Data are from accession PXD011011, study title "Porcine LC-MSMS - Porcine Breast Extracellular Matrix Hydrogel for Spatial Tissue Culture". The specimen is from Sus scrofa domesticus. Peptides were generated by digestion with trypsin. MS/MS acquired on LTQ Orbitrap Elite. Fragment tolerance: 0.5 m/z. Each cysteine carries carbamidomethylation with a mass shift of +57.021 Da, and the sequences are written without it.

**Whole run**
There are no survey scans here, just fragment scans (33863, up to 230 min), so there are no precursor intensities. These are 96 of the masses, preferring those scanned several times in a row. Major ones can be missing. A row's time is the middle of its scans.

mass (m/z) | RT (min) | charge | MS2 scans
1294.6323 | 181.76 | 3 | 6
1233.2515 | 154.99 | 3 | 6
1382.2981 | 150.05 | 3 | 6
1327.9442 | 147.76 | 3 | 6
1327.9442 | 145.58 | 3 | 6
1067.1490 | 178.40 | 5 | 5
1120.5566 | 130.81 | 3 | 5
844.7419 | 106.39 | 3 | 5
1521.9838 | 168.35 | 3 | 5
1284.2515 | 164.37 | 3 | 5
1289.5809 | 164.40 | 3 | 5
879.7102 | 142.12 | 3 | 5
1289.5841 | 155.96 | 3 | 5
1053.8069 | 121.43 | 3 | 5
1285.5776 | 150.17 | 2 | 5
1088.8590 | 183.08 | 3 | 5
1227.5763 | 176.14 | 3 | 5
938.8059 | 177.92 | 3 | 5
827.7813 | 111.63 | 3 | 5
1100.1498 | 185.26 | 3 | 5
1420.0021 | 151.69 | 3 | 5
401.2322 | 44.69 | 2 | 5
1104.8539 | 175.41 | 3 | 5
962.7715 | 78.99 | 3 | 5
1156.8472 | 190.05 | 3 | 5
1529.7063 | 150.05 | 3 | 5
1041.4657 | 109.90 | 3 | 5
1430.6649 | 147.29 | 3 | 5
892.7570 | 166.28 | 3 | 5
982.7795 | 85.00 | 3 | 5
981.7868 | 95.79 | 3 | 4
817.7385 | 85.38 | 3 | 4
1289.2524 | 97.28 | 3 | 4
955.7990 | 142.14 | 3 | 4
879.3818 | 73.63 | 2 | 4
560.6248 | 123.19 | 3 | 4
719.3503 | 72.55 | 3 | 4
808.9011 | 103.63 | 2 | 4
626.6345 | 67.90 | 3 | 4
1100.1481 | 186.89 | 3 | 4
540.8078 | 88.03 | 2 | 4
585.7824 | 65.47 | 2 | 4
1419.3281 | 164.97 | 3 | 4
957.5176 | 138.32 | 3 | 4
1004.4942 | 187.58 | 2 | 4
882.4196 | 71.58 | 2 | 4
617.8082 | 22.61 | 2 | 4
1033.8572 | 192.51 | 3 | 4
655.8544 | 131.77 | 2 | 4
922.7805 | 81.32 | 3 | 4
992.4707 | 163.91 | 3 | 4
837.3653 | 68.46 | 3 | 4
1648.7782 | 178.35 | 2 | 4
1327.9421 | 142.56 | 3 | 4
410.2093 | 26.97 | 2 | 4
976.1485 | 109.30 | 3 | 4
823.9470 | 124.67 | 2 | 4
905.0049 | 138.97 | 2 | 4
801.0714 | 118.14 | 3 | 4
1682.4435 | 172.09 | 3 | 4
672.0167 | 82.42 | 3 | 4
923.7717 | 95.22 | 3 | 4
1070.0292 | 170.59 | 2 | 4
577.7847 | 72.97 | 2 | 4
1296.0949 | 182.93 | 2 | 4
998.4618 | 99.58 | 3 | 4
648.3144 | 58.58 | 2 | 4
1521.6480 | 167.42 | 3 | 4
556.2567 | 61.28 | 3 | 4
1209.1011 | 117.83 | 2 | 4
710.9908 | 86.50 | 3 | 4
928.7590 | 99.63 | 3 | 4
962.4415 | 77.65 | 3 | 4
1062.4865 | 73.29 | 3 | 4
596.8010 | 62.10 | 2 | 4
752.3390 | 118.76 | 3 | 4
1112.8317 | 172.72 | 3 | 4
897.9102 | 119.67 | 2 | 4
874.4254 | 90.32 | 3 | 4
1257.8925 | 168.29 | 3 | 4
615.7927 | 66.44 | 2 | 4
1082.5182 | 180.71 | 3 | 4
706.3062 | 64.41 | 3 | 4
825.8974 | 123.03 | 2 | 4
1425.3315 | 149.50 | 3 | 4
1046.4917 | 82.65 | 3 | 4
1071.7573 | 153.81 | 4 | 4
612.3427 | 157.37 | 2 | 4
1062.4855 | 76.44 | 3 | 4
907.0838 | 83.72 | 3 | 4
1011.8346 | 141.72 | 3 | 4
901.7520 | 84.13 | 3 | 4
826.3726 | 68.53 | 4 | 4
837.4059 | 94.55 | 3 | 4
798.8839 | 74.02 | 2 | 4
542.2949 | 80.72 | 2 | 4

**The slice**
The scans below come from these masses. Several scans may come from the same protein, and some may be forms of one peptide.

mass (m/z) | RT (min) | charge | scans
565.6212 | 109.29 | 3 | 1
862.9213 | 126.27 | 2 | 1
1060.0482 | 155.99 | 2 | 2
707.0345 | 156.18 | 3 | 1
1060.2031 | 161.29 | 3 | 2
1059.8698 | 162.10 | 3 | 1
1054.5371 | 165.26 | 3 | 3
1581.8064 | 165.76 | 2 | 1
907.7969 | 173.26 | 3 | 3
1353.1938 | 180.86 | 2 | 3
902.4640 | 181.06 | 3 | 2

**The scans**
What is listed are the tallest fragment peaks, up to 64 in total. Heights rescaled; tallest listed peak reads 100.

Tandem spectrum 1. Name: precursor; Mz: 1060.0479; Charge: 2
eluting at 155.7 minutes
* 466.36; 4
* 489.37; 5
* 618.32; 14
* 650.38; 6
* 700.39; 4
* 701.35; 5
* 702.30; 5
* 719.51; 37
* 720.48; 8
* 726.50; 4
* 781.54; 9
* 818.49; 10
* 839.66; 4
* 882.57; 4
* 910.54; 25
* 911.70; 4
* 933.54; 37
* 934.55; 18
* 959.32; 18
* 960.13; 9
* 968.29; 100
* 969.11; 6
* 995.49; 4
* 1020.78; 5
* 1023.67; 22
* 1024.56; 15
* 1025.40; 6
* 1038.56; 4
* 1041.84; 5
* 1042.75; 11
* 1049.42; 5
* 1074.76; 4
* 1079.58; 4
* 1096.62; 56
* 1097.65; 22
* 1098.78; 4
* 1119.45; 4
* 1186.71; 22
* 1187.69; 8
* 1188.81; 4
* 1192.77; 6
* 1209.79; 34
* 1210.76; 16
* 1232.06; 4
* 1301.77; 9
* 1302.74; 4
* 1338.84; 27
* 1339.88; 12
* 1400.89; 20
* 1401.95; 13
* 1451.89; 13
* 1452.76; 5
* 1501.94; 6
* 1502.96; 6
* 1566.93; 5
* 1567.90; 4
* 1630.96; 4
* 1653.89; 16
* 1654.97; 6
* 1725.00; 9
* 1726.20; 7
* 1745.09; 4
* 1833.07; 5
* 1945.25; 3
Candidate peptides:
* ALPIASDLELYDVTENSLR, very strong
Protein: Collagen alpha-1(XIV) chain (A0A480NIR7)
Fragment ions: 466.36 (b5) | 489.37 (y4) | 618.32 (y5) | 650.38 (b7-H2O) | 701.35 (y6-H2O) | 719.51 (y6) | 720.48 (y6 isotope) | 726.50 (y12++) | 781.54 (b8) | 818.49 (y7) | 882.57 (a9) | 910.54 (b9) | 911.70 (b9 isotope) | 933.54 (y8) | 934.55 (y8 isotope) | 959.32 (y17-H2O++) | 968.29 (y17++) | 1023.67 (b10) | 1024.56 (b10 isotope) | 1079.58 (y9-NH3) | 1096.62 (y9) | 1097.65 (y9 isotope) | 1186.71 (b11) | 1187.69 (b11 isotope) | 1192.77 (y10-NH3) | 1209.79 (y10) | 1210.76 (y10 isotope) | 1301.77 (b12) | 1302.74 (b12 isotope) | 1338.84 (y11) | 1339.88 (y11 isotope) | 1400.89 (b13) | 1401.95 (b13 isotope) | 1451.89 (y12) | 1452.76 (y12 isotope) | 1501.94 (b14) | 1502.96 (b14 isotope) | 1566.93 (y13) | 1567.90 (y13 isotope) | 1630.96 (b15) | 1653.89 (y14) | 1654.97 (y14 isotope) | 1725.00 (y15) | 1726.20 (y15 isotope) | 1745.09 (b16) | 1945.25 (b18)

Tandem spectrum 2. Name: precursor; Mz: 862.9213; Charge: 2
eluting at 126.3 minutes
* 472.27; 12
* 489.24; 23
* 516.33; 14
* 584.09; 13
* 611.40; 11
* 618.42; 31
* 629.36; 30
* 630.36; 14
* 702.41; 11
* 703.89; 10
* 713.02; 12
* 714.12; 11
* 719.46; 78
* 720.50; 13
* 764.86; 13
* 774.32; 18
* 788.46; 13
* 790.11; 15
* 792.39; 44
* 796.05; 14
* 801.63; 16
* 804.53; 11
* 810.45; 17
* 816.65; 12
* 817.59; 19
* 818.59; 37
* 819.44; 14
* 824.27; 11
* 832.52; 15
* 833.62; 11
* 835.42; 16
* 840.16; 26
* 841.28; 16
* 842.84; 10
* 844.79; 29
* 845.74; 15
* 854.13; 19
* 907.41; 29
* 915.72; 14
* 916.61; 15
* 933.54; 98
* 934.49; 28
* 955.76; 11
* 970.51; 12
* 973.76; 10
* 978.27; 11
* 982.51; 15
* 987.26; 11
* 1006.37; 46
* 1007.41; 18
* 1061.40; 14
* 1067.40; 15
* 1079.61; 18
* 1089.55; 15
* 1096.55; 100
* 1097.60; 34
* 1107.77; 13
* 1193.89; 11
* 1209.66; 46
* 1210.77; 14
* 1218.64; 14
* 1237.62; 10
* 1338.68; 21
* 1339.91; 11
Compared with scan 1, this peptide measures about 394.25 Da lighter. The peaks in common include scan 1's y4, y5, y6, y7, y8, y9, y10 and y11. Moved by the same mass: scan 1's b9 to 516.33 (b5 here), b10 to 629.36 (b6 here), b11 to 792.39 (b7 here), b12 to 907.41 (b8 here), b13 to 1006.37 (b9 here).
Candidate peptides:
* ASDLELYDVTENSLR, very strong
Protein: Collagen alpha-1(XIV) chain (A0A480NIR7)
Fragment ions: 472.27 (y4-NH3) | 489.24 (y4) | 516.33 (b5) | 611.40 (b6-H2O) | 618.42 (y5) | 629.36 (b6) | 630.36 (b6 isotope) | 702.41 (y6-NH3) | 719.46 (y6) | 720.50 (y6 isotope) | 774.32 (b7-H2O) | 792.39 (b7) | 818.59 (y7) | 819.44 (y7 isotope) | 854.13 (precursor-H2O++) | 907.41 (b8) | 933.54 (y8) | 934.49 (y8 isotope) | 1006.37 (b9) | 1007.41 (b9 isotope) | 1089.55 (b10-H2O) | 1096.55 (y9) | 1097.60 (y9 isotope) | 1209.66 (y10) | 1210.77 (y10 isotope) | 1218.64 (b11-H2O) | 1338.68 (y11)

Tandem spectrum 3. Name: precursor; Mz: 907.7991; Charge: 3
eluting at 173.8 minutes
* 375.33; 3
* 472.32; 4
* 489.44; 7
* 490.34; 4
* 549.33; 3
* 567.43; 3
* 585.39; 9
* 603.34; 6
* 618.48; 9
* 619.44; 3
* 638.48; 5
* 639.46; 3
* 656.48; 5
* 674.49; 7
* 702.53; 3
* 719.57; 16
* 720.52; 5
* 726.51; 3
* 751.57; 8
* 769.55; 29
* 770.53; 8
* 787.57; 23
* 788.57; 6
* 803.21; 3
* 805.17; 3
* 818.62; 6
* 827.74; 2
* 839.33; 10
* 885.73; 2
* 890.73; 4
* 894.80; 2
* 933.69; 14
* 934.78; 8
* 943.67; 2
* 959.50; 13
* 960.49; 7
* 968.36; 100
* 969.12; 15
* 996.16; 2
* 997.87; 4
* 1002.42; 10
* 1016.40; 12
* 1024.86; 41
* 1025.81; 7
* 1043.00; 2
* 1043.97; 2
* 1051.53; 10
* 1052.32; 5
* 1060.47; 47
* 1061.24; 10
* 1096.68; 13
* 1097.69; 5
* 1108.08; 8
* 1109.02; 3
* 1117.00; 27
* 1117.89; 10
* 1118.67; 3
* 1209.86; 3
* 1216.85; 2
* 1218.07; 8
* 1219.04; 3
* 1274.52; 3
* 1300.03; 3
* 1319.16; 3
Relative to scan 1, this peptide measures about 602.29 Da heavier. The peaks in common include scan 1's y4, y5, y6, y8, y9, y12++ and y17++.
Candidate peptides:
* GTETTLALPIASDLELYDVTENSLR, very strong
Protein: Collagen alpha-1(XIV) chain (A0A480NIR7)
Fragment ions: 375.33 (y3) | 489.44 (y4) | 585.39 (b6-H2O) | 603.34 (b6) | 618.48 (y5) | 619.44 (y5 isotope) | 656.48 (b7-H2O) | 674.49 (b7) | 719.57 (y6) | 720.52 (y6 isotope) | 726.51 (y12++) | 769.55 (b8-H2O) | 770.53 (b8-H2O isotope) | 787.57 (b8) | 788.57 (b8 isotope) | 827.74 (y14++) | 933.69 (y8) | 934.78 (y8 isotope) | 968.36 (y17++) | 1002.42 (b19++) | 1024.86 (y18++) | 1060.47 (y19++) | 1096.68 (y9) | 1097.69 (y9 isotope) | 1117.00 (y20++ or b21++)

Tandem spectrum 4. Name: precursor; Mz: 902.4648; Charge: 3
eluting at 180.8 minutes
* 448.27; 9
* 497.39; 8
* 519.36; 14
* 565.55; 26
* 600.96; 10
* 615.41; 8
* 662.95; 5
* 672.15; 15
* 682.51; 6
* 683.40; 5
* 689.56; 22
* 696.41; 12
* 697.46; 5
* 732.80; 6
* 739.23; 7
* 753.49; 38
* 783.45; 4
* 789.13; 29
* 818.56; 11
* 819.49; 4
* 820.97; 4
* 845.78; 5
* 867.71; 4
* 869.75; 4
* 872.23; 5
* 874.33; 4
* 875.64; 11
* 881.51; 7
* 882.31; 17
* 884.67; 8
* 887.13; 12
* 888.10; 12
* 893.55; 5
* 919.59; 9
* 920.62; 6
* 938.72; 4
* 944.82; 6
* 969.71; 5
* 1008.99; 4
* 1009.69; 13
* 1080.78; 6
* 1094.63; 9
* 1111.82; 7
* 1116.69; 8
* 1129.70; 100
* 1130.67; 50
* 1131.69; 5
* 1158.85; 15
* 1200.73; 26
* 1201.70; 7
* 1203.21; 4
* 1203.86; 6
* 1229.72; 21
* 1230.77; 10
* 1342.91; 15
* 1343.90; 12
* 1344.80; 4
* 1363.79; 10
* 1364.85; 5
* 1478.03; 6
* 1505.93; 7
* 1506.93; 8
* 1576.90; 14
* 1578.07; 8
Candidate peptides:
* WNPVAGASGYLILYAPLTEGLAGDEK, very strong
Protein: Collagen alpha-1(XIV) chain (A0A480NIR7)
Fragment ions: 448.27 (y4) | 497.39 (b4) | 519.36 (y5) | 565.55 (y11++) | 600.96 (y12++) | 662.95 (b13-H2O++) | 672.15 (b13++) | 682.51 (y13++) | 689.56 (y7) | 696.41 (b7) | 697.46 (b7 isotope) | 739.23 (y14++) | 753.49 (b14++) | 783.45 (b8) | 789.13 (b15++) | 818.56 (y8) | 819.49 (y8 isotope) | 919.59 (y9) | 920.62 (y9 isotope) | 944.82 (b18++) | 1116.69 (b11) | 1129.70 (y11) | 1130.67 (y11 isotope) | 1200.73 (y12) | 1203.21 (y24++) | 1229.72 (b12) | 1230.77 (b12 isotope) | 1342.91 (b13) | 1343.90 (b13 isotope) | 1363.79 (y13) | 1364.85 (y13 isotope) | 1505.93 (b14) | 1506.93 (b14 isotope) | 1576.90 (b15) | 1578.07 (b15 isotope)

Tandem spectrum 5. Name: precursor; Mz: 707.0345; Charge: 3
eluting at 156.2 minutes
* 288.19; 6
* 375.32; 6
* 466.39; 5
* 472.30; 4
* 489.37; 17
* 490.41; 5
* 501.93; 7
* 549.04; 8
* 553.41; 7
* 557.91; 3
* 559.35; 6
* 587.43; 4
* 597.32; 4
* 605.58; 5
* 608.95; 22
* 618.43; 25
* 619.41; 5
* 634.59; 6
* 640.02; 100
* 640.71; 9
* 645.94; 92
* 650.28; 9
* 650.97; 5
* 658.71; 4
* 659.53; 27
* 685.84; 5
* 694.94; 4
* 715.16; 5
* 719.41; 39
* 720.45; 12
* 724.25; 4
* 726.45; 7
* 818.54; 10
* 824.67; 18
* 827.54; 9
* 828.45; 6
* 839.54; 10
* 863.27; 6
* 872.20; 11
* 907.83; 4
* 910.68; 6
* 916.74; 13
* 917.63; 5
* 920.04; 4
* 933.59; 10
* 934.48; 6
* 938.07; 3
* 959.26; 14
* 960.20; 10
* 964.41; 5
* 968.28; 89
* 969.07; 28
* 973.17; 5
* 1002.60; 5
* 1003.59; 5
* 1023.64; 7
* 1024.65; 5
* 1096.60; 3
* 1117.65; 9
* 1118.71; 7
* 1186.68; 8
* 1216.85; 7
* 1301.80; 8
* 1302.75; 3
The same neutral mass as scan 1, in a different charge state and at about the same time. The peaks in common include that scan's y4, y5, y6, y7, y8, y9, y12++ and y17++.
Candidate peptides:
* ALPIASDLELYDVTENSLR, very strong
Protein: Collagen alpha-1(XIV) chain (A0A480NIR7)
Fragment ions: 375.32 (y3) | 466.39 (b5) | 472.30 (y4-NH3) | 489.37 (y4) | 490.41 (y4 isotope) | 549.04 (y9++) | 553.41 (b6) | 605.58 (y10++) | 618.43 (y5) | 619.41 (y5 isotope) | 719.41 (y6) | 720.45 (y6 isotope) | 726.45 (y12++) | 818.54 (y7) | 827.54 (y14++) | 916.74 (b17++) | 933.59 (y8) | 934.48 (y8 isotope) | 959.26 (y17-H2O++) | 968.28 (y17++) | 973.17 (b18++) | 1023.64 (b10) | 1096.60 (y9) | 1186.68 (b11) | 1301.80 (b12) | 1302.75 (b12 isotope)

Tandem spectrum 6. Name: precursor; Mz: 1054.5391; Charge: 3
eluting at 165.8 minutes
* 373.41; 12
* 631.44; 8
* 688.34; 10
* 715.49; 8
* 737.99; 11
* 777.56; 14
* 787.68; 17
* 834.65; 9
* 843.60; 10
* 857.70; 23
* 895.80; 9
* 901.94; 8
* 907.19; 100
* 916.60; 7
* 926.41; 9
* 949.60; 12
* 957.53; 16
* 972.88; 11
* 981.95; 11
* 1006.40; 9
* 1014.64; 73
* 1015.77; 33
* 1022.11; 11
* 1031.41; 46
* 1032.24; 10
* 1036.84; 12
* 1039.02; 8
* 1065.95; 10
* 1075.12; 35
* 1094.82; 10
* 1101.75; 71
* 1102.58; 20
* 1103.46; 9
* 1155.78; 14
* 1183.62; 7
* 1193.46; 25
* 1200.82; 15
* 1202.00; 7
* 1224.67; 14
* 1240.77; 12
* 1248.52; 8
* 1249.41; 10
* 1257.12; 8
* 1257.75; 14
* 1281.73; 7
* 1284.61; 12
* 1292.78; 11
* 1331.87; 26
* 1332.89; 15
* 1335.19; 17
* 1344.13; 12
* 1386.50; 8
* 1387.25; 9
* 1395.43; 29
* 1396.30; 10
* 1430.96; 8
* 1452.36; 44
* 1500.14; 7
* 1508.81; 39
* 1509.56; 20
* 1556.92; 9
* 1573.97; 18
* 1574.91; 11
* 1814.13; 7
Candidate peptides:
* VTYLTAQGDPAEEVVGTVMVSGNQNDLLLK, very strong
Protein: Collagen alpha-1(XIV) chain (A0A480NIR7)
Fragment ions: 373.41 (y3) | 631.44 (b6-H2O) | 715.49 (y6) | 737.99 (b14++) | 777.56 (b7) | 787.68 (b15++) | 834.65 (b8) | 843.60 (y7) | 857.70 (b17-H2O++) | 907.19 (b18-H2O++) | 949.60 (b9) | 957.53 (y8) | 981.95 (b19++) | 1014.64 (y9) | 1015.77 (y9 isotope) | 1022.11 (b20-H2O++) | 1031.41 (b20++) | 1101.75 (y10) | 1102.58 (y10 isotope) | 1155.78 (y22-H2O++) | 1193.46 (y23++) | 1200.82 (y11) | 1202.00 (y11 isotope) | 1257.12 (y24++) | 1292.78 (y25++) | 1331.87 (y12) | 1332.89 (y12 isotope) | 1386.50 (b27-H2O++) | 1395.43 (b27++) | 1430.96 (y13) | 1556.92 (b15-NH3) | 1573.97 (b15) | 1574.91 (b15 isotope) | 1814.13 (b18-NH3)

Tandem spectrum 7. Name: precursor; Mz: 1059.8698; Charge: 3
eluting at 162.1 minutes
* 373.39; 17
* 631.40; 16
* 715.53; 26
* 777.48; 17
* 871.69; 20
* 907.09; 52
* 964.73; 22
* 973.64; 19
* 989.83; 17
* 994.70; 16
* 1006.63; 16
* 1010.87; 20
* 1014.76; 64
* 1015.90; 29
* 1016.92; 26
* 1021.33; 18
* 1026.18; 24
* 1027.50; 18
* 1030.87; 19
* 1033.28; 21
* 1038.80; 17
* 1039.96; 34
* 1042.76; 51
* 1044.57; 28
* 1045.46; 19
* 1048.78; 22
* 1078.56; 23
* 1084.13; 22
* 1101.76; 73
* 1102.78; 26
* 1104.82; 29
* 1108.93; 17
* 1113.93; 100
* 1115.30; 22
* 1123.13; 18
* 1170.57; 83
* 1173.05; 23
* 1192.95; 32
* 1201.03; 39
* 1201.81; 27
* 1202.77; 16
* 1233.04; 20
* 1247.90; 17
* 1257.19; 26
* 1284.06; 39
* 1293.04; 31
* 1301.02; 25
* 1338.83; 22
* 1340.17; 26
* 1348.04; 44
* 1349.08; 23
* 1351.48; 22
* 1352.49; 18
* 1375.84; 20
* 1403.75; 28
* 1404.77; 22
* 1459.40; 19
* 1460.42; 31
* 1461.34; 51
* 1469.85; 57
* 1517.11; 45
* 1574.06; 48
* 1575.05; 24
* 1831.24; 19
Compared with scan 6, the neutral mass is about 15.99 Da heavier. The peaks in common include scan 6's b7, b15, y3, y6, y9, y10 and y11. Shifted by that mass, divided by the ion's charge: scan 6's b19++ to 989.83, y12 to 1348.04, y25++ to 1301.02.
Candidate peptides:
* VTYLTAQGDPAEEVVGTVM(ox)VSGNQNDLLLK, strong
Protein: Collagen alpha-1(XIV) chain (A0A480NIR7)
Fragment ions: 373.39 (y3) | 715.53 (y6) | 777.48 (b7) | 907.09 (b18-H2O++) | 989.83 (b19++) | 1014.76 (y9) | 1015.90 (y9 isotope) | 1101.76 (y10) | 1102.78 (y10 isotope) | 1115.30 (y21++) | 1173.05 (y22++) | 1201.03 (y11) | 1301.02 (y25++) | 1348.04 (y12) | 1349.08 (y12 isotope) | 1351.48 (y26++) | 1375.84 (b13) | 1574.06 (b15) | 1575.05 (b15 isotope) | 1831.24 (b18)

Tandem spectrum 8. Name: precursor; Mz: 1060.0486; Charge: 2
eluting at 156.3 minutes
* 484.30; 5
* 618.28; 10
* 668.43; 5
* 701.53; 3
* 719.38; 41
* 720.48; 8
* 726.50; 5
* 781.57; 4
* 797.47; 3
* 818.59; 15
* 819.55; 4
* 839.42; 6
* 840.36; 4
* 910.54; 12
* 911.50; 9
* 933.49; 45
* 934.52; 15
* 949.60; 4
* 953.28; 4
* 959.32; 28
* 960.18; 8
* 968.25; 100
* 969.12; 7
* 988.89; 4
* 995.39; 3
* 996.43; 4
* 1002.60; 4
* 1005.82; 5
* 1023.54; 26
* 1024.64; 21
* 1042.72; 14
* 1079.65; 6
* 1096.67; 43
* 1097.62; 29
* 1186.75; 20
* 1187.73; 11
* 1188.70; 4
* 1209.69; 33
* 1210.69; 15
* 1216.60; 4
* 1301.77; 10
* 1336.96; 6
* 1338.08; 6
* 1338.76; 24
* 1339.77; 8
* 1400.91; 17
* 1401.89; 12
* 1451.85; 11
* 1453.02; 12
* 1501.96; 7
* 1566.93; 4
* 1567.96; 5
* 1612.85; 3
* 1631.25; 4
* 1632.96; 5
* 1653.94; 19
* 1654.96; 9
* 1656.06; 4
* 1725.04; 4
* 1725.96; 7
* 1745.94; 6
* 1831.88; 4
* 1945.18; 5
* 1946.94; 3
Same neutral mass as scan 5, at another charge and at about the same time. The peaks in common include that scan's b12, y5, y6, y7, y8, y9, y12++ and y17++.
Candidate peptides:
* ALPIASDLELYDVTENSLR, very strong
Protein: Collagen alpha-1(XIV) chain (A0A480NIR7)
Fragment ions: 618.28 (y5) | 668.43 (b7) | 701.53 (y6-H2O) | 719.38 (y6) | 720.48 (y6 isotope) | 726.50 (y12++) | 781.57 (b8) | 818.59 (y7) | 819.55 (y7 isotope) | 910.54 (b9) | 933.49 (y8) | 934.52 (y8 isotope) | 959.32 (y17-H2O++) | 968.25 (y17++) | 1023.54 (b10) | 1079.65 (y9-NH3) | 1096.67 (y9) | 1097.62 (y9 isotope) | 1186.75 (b11) | 1187.73 (b11 isotope) | 1209.69 (y10) | 1210.69 (y10 isotope) | 1301.77 (b12) | 1338.76 (y11) | 1339.77 (y11 isotope) | 1400.91 (b13) | 1401.89 (b13 isotope) | 1451.85 (y12) | 1453.02 (y12 isotope) | 1501.96 (b14) | 1566.93 (y13) | 1567.96 (y13 isotope) | 1612.85 (b15-H2O) | 1653.94 (y14) | 1654.96 (y14 isotope) | 1725.04 (y15) | 1831.88 (b17) | 1945.18 (b18)

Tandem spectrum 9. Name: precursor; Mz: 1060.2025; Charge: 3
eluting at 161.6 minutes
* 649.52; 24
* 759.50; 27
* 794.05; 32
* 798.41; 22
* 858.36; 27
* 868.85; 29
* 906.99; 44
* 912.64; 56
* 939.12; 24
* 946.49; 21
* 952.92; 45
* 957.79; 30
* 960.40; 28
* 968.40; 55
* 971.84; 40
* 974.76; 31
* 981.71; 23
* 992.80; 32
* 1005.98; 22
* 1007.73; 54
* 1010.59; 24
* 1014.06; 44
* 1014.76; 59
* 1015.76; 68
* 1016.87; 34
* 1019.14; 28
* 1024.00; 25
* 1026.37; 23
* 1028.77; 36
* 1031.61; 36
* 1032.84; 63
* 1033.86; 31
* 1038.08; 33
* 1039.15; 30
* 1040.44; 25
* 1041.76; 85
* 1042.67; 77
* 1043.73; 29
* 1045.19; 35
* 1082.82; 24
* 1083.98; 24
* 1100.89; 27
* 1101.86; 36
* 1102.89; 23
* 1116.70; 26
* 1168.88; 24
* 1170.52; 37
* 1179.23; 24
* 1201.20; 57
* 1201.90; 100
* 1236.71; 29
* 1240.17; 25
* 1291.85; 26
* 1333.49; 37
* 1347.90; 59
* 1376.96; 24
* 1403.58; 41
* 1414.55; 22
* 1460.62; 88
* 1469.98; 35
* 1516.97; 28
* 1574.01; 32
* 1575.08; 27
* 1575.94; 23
Candidate peptides:
* VTYLTAQGDPAEEVVGTVM(ox)VSGNQNDLLLK selected as M+1, very weak
* VTYLTAQ(deam)GDPAEEVVGTVM(ox)VSGNQNDLLLK, very weak
Protein: Collagen alpha-1(XIV) chain (A0A480NIR7), if the peptide is right
Fragment ions, assuming the first: 649.52 (b6) | 759.50 (b7-H2O) | 957.79 (y8) | 1014.76 (y9) | 1082.82 (b21++) | 1101.86 (y10) | 1102.89 (y10 isotope) | 1201.20 (y23++) | 1291.85 (y25-H2O++) | 1347.90 (y12) | 1403.58 (b27++) | 1574.01 (b15) | 1575.08 (b15 isotope)

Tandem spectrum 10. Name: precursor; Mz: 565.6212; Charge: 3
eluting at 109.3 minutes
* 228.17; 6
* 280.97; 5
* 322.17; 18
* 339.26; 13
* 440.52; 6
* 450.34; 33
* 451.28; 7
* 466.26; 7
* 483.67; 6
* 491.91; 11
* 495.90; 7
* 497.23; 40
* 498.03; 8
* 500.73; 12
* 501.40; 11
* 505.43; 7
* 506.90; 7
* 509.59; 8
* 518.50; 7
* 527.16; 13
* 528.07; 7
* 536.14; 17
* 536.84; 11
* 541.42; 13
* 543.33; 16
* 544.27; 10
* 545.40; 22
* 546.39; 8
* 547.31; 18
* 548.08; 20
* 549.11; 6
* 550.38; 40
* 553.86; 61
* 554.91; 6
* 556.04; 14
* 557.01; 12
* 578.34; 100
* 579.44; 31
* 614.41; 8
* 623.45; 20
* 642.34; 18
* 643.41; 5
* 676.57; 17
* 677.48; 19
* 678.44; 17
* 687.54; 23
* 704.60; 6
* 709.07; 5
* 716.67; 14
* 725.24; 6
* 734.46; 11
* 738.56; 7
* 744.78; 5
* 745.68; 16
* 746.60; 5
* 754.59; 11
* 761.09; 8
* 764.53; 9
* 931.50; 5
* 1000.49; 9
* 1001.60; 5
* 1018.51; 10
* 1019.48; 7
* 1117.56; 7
Candidate peptides:
* VKWDISDSSVQQFR, very strong
Protein: Collagen alpha-1(XIV) chain (A0A480NIR7)
Fragment ions: 228.17 (b2) | 322.17 (y2) | 339.26 (y5++) | 450.34 (y3) | 451.28 (y3 isotope) | 466.26 (b8++) | 483.67 (y8++) | 500.73 (b9-H2O++) | 509.59 (b9++) | 550.38 (b10-H2O++) | 578.34 (y4) | 579.44 (y4 isotope) | 614.41 (b11-H2O++ or a5) | 623.45 (b11++) | 642.34 (b5) | 643.41 (b5 isotope) | 677.48 (y5) | 687.54 (b12++) | 734.46 (y12++) | 761.09 (b13++) | 764.53 (y6) | 931.50 (b8) | 1000.49 (b9-H2O) | 1001.60 (b9-H2O isotope) | 1018.51 (b9) | 1019.48 (b9 isotope) | 1117.56 (b10)

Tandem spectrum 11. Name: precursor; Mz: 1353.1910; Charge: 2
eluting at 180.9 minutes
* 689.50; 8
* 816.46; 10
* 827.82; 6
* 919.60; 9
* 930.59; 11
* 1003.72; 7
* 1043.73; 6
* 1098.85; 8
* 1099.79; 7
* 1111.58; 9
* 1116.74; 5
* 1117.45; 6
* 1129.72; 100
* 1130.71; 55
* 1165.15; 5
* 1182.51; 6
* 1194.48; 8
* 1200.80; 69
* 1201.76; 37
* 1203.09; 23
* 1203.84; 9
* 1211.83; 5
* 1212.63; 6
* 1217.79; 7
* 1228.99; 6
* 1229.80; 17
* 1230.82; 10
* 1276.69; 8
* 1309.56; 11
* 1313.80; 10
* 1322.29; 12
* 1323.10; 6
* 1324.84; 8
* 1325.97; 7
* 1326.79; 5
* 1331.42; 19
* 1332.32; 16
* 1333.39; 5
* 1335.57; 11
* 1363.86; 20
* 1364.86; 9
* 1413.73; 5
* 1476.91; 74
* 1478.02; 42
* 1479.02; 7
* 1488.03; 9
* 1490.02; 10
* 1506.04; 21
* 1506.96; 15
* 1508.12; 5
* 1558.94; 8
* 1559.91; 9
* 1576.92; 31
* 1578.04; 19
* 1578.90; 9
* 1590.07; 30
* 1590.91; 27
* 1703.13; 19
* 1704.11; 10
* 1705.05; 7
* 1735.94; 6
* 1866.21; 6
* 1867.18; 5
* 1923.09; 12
Same neutral mass as scan 4, in a different charge state and at about the same time. Recurring here: scan 4's b12, b14, b15, y7, y9, y11, y12 and y13.
Candidate peptides:
* WNPVAGASGYLILYAPLTEGLAGDEK, strong
Protein: Collagen alpha-1(XIV) chain (A0A480NIR7)
Fragment ions: 689.50 (y7) | 919.60 (y9) | 1003.72 (b10) | 1116.74 (b11) | 1129.72 (y11) | 1130.71 (y11 isotope) | 1194.48 (y24-H2O++) | 1200.80 (y12) | 1201.76 (y12 isotope) | 1211.83 (b12-H2O) | 1212.63 (b12-NH3) | 1229.80 (b12) | 1230.82 (b12 isotope) | 1324.84 (b13-H2O) | 1363.86 (y13) | 1364.86 (y13 isotope) | 1476.91 (y14) | 1478.02 (y14 isotope) | 1506.04 (b14) | 1506.96 (b14 isotope) | 1558.94 (b15-H2O) | 1559.91 (b15-NH3) | 1576.92 (b15) | 1578.04 (b15 isotope) | 1590.07 (y15) | 1590.91 (y15 isotope) | 1703.13 (y16) | 1704.11 (y16 isotope) | 1866.21 (y17) | 1867.18 (y17 isotope) | 1923.09 (y18)

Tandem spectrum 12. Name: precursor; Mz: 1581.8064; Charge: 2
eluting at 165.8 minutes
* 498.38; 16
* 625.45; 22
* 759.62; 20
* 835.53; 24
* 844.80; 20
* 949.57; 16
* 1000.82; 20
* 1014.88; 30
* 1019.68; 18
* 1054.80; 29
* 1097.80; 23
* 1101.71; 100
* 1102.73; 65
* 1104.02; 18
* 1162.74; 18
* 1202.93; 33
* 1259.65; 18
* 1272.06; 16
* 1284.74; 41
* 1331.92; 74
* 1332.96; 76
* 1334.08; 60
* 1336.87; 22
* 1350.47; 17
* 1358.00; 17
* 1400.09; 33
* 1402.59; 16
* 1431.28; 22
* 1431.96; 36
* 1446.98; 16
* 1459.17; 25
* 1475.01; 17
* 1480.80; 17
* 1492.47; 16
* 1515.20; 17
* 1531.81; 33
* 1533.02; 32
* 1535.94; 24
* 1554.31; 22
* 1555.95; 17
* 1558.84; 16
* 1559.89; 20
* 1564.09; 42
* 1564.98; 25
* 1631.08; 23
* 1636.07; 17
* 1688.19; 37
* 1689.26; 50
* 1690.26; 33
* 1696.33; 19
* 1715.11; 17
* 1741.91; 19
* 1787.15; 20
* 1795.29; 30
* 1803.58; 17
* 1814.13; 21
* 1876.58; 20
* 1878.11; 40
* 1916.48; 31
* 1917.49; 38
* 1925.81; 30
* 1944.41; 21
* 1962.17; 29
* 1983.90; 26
Candidate peptides:
* VTYLTAQGDPAEEVVGTVMVSGNQNDLLLK selected as M+1, weak
Protein: Collagen alpha-1(XIV) chain (A0A480NIR7), if the peptide is right
Fragment ions: 759.62 (b7-H2O) | 844.80 (y16++) | 949.57 (b9) | 1014.88 (y9) | 1101.71 (y10) | 1102.73 (y10 isotope) | 1331.92 (y12) | 1332.96 (y12 isotope) | 1358.00 (b13-H2O) | 1400.09 (y27++) | 1446.98 (a14) | 1475.01 (b14) | 1531.81 (y14 or y29++) | 1555.95 (b15-H2O) | 1631.08 (b16) | 1688.19 (y16) | 1715.11 (b17-NH3) | 1787.15 (y17) | 1814.13 (b18-NH3) | 1916.48 (y18) | 1917.49 (y18 isotope) | 1962.17 (b19)

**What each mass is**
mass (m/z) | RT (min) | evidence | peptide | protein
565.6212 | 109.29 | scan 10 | VKWDISDSSVQQFR | Collagen alpha-1(XIV) chain (A0A480NIR7)
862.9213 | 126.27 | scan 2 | ASDLELYDVTENSLR | Collagen alpha-1(XIV) chain (A0A480NIR7)
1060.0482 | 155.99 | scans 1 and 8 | ALPIASDLELYDVTENSLR | Collagen alpha-1(XIV) chain (A0A480NIR7)
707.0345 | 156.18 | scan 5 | ALPIASDLELYDVTENSLR | Collagen alpha-1(XIV) chain (A0A480NIR7)
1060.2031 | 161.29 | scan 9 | VTYLTAQGDPAEEVVGTVM(ox)VSGNQNDLLLK selected as M+1 (only a guess) | Collagen alpha-1(XIV) chain (A0A480NIR7), if the peptide is right
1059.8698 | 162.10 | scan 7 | VTYLTAQGDPAEEVVGTVM(ox)VSGNQNDLLLK | Collagen alpha-1(XIV) chain (A0A480NIR7)
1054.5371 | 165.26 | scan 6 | VTYLTAQGDPAEEVVGTVMVSGNQNDLLLK | Collagen alpha-1(XIV) chain (A0A480NIR7)
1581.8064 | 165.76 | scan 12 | VTYLTAQGDPAEEVVGTVMVSGNQNDLLLK selected as M+1 (uncertain) | Collagen alpha-1(XIV) chain (A0A480NIR7), if the peptide is right
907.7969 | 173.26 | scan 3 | GTETTLALPIASDLELYDVTENSLR | Collagen alpha-1(XIV) chain (A0A480NIR7)
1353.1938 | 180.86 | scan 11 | WNPVAGASGYLILYAPLTEGLAGDEK | Collagen alpha-1(XIV) chain (A0A480NIR7)
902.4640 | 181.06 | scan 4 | WNPVAGASGYLILYAPLTEGLAGDEK | Collagen alpha-1(XIV) chain (A0A480NIR7)

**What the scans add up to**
- Scans 1, 2, 3, 4, 5, 6, 7, 8, 10 and 11: 6 peptides of Collagen alpha-1(XIV) chain (A0A480NIR7). These scans cover residues 436-460, 463-488 and 753-796 of its 1796 residues. Scans 9 and 12 may belong here too.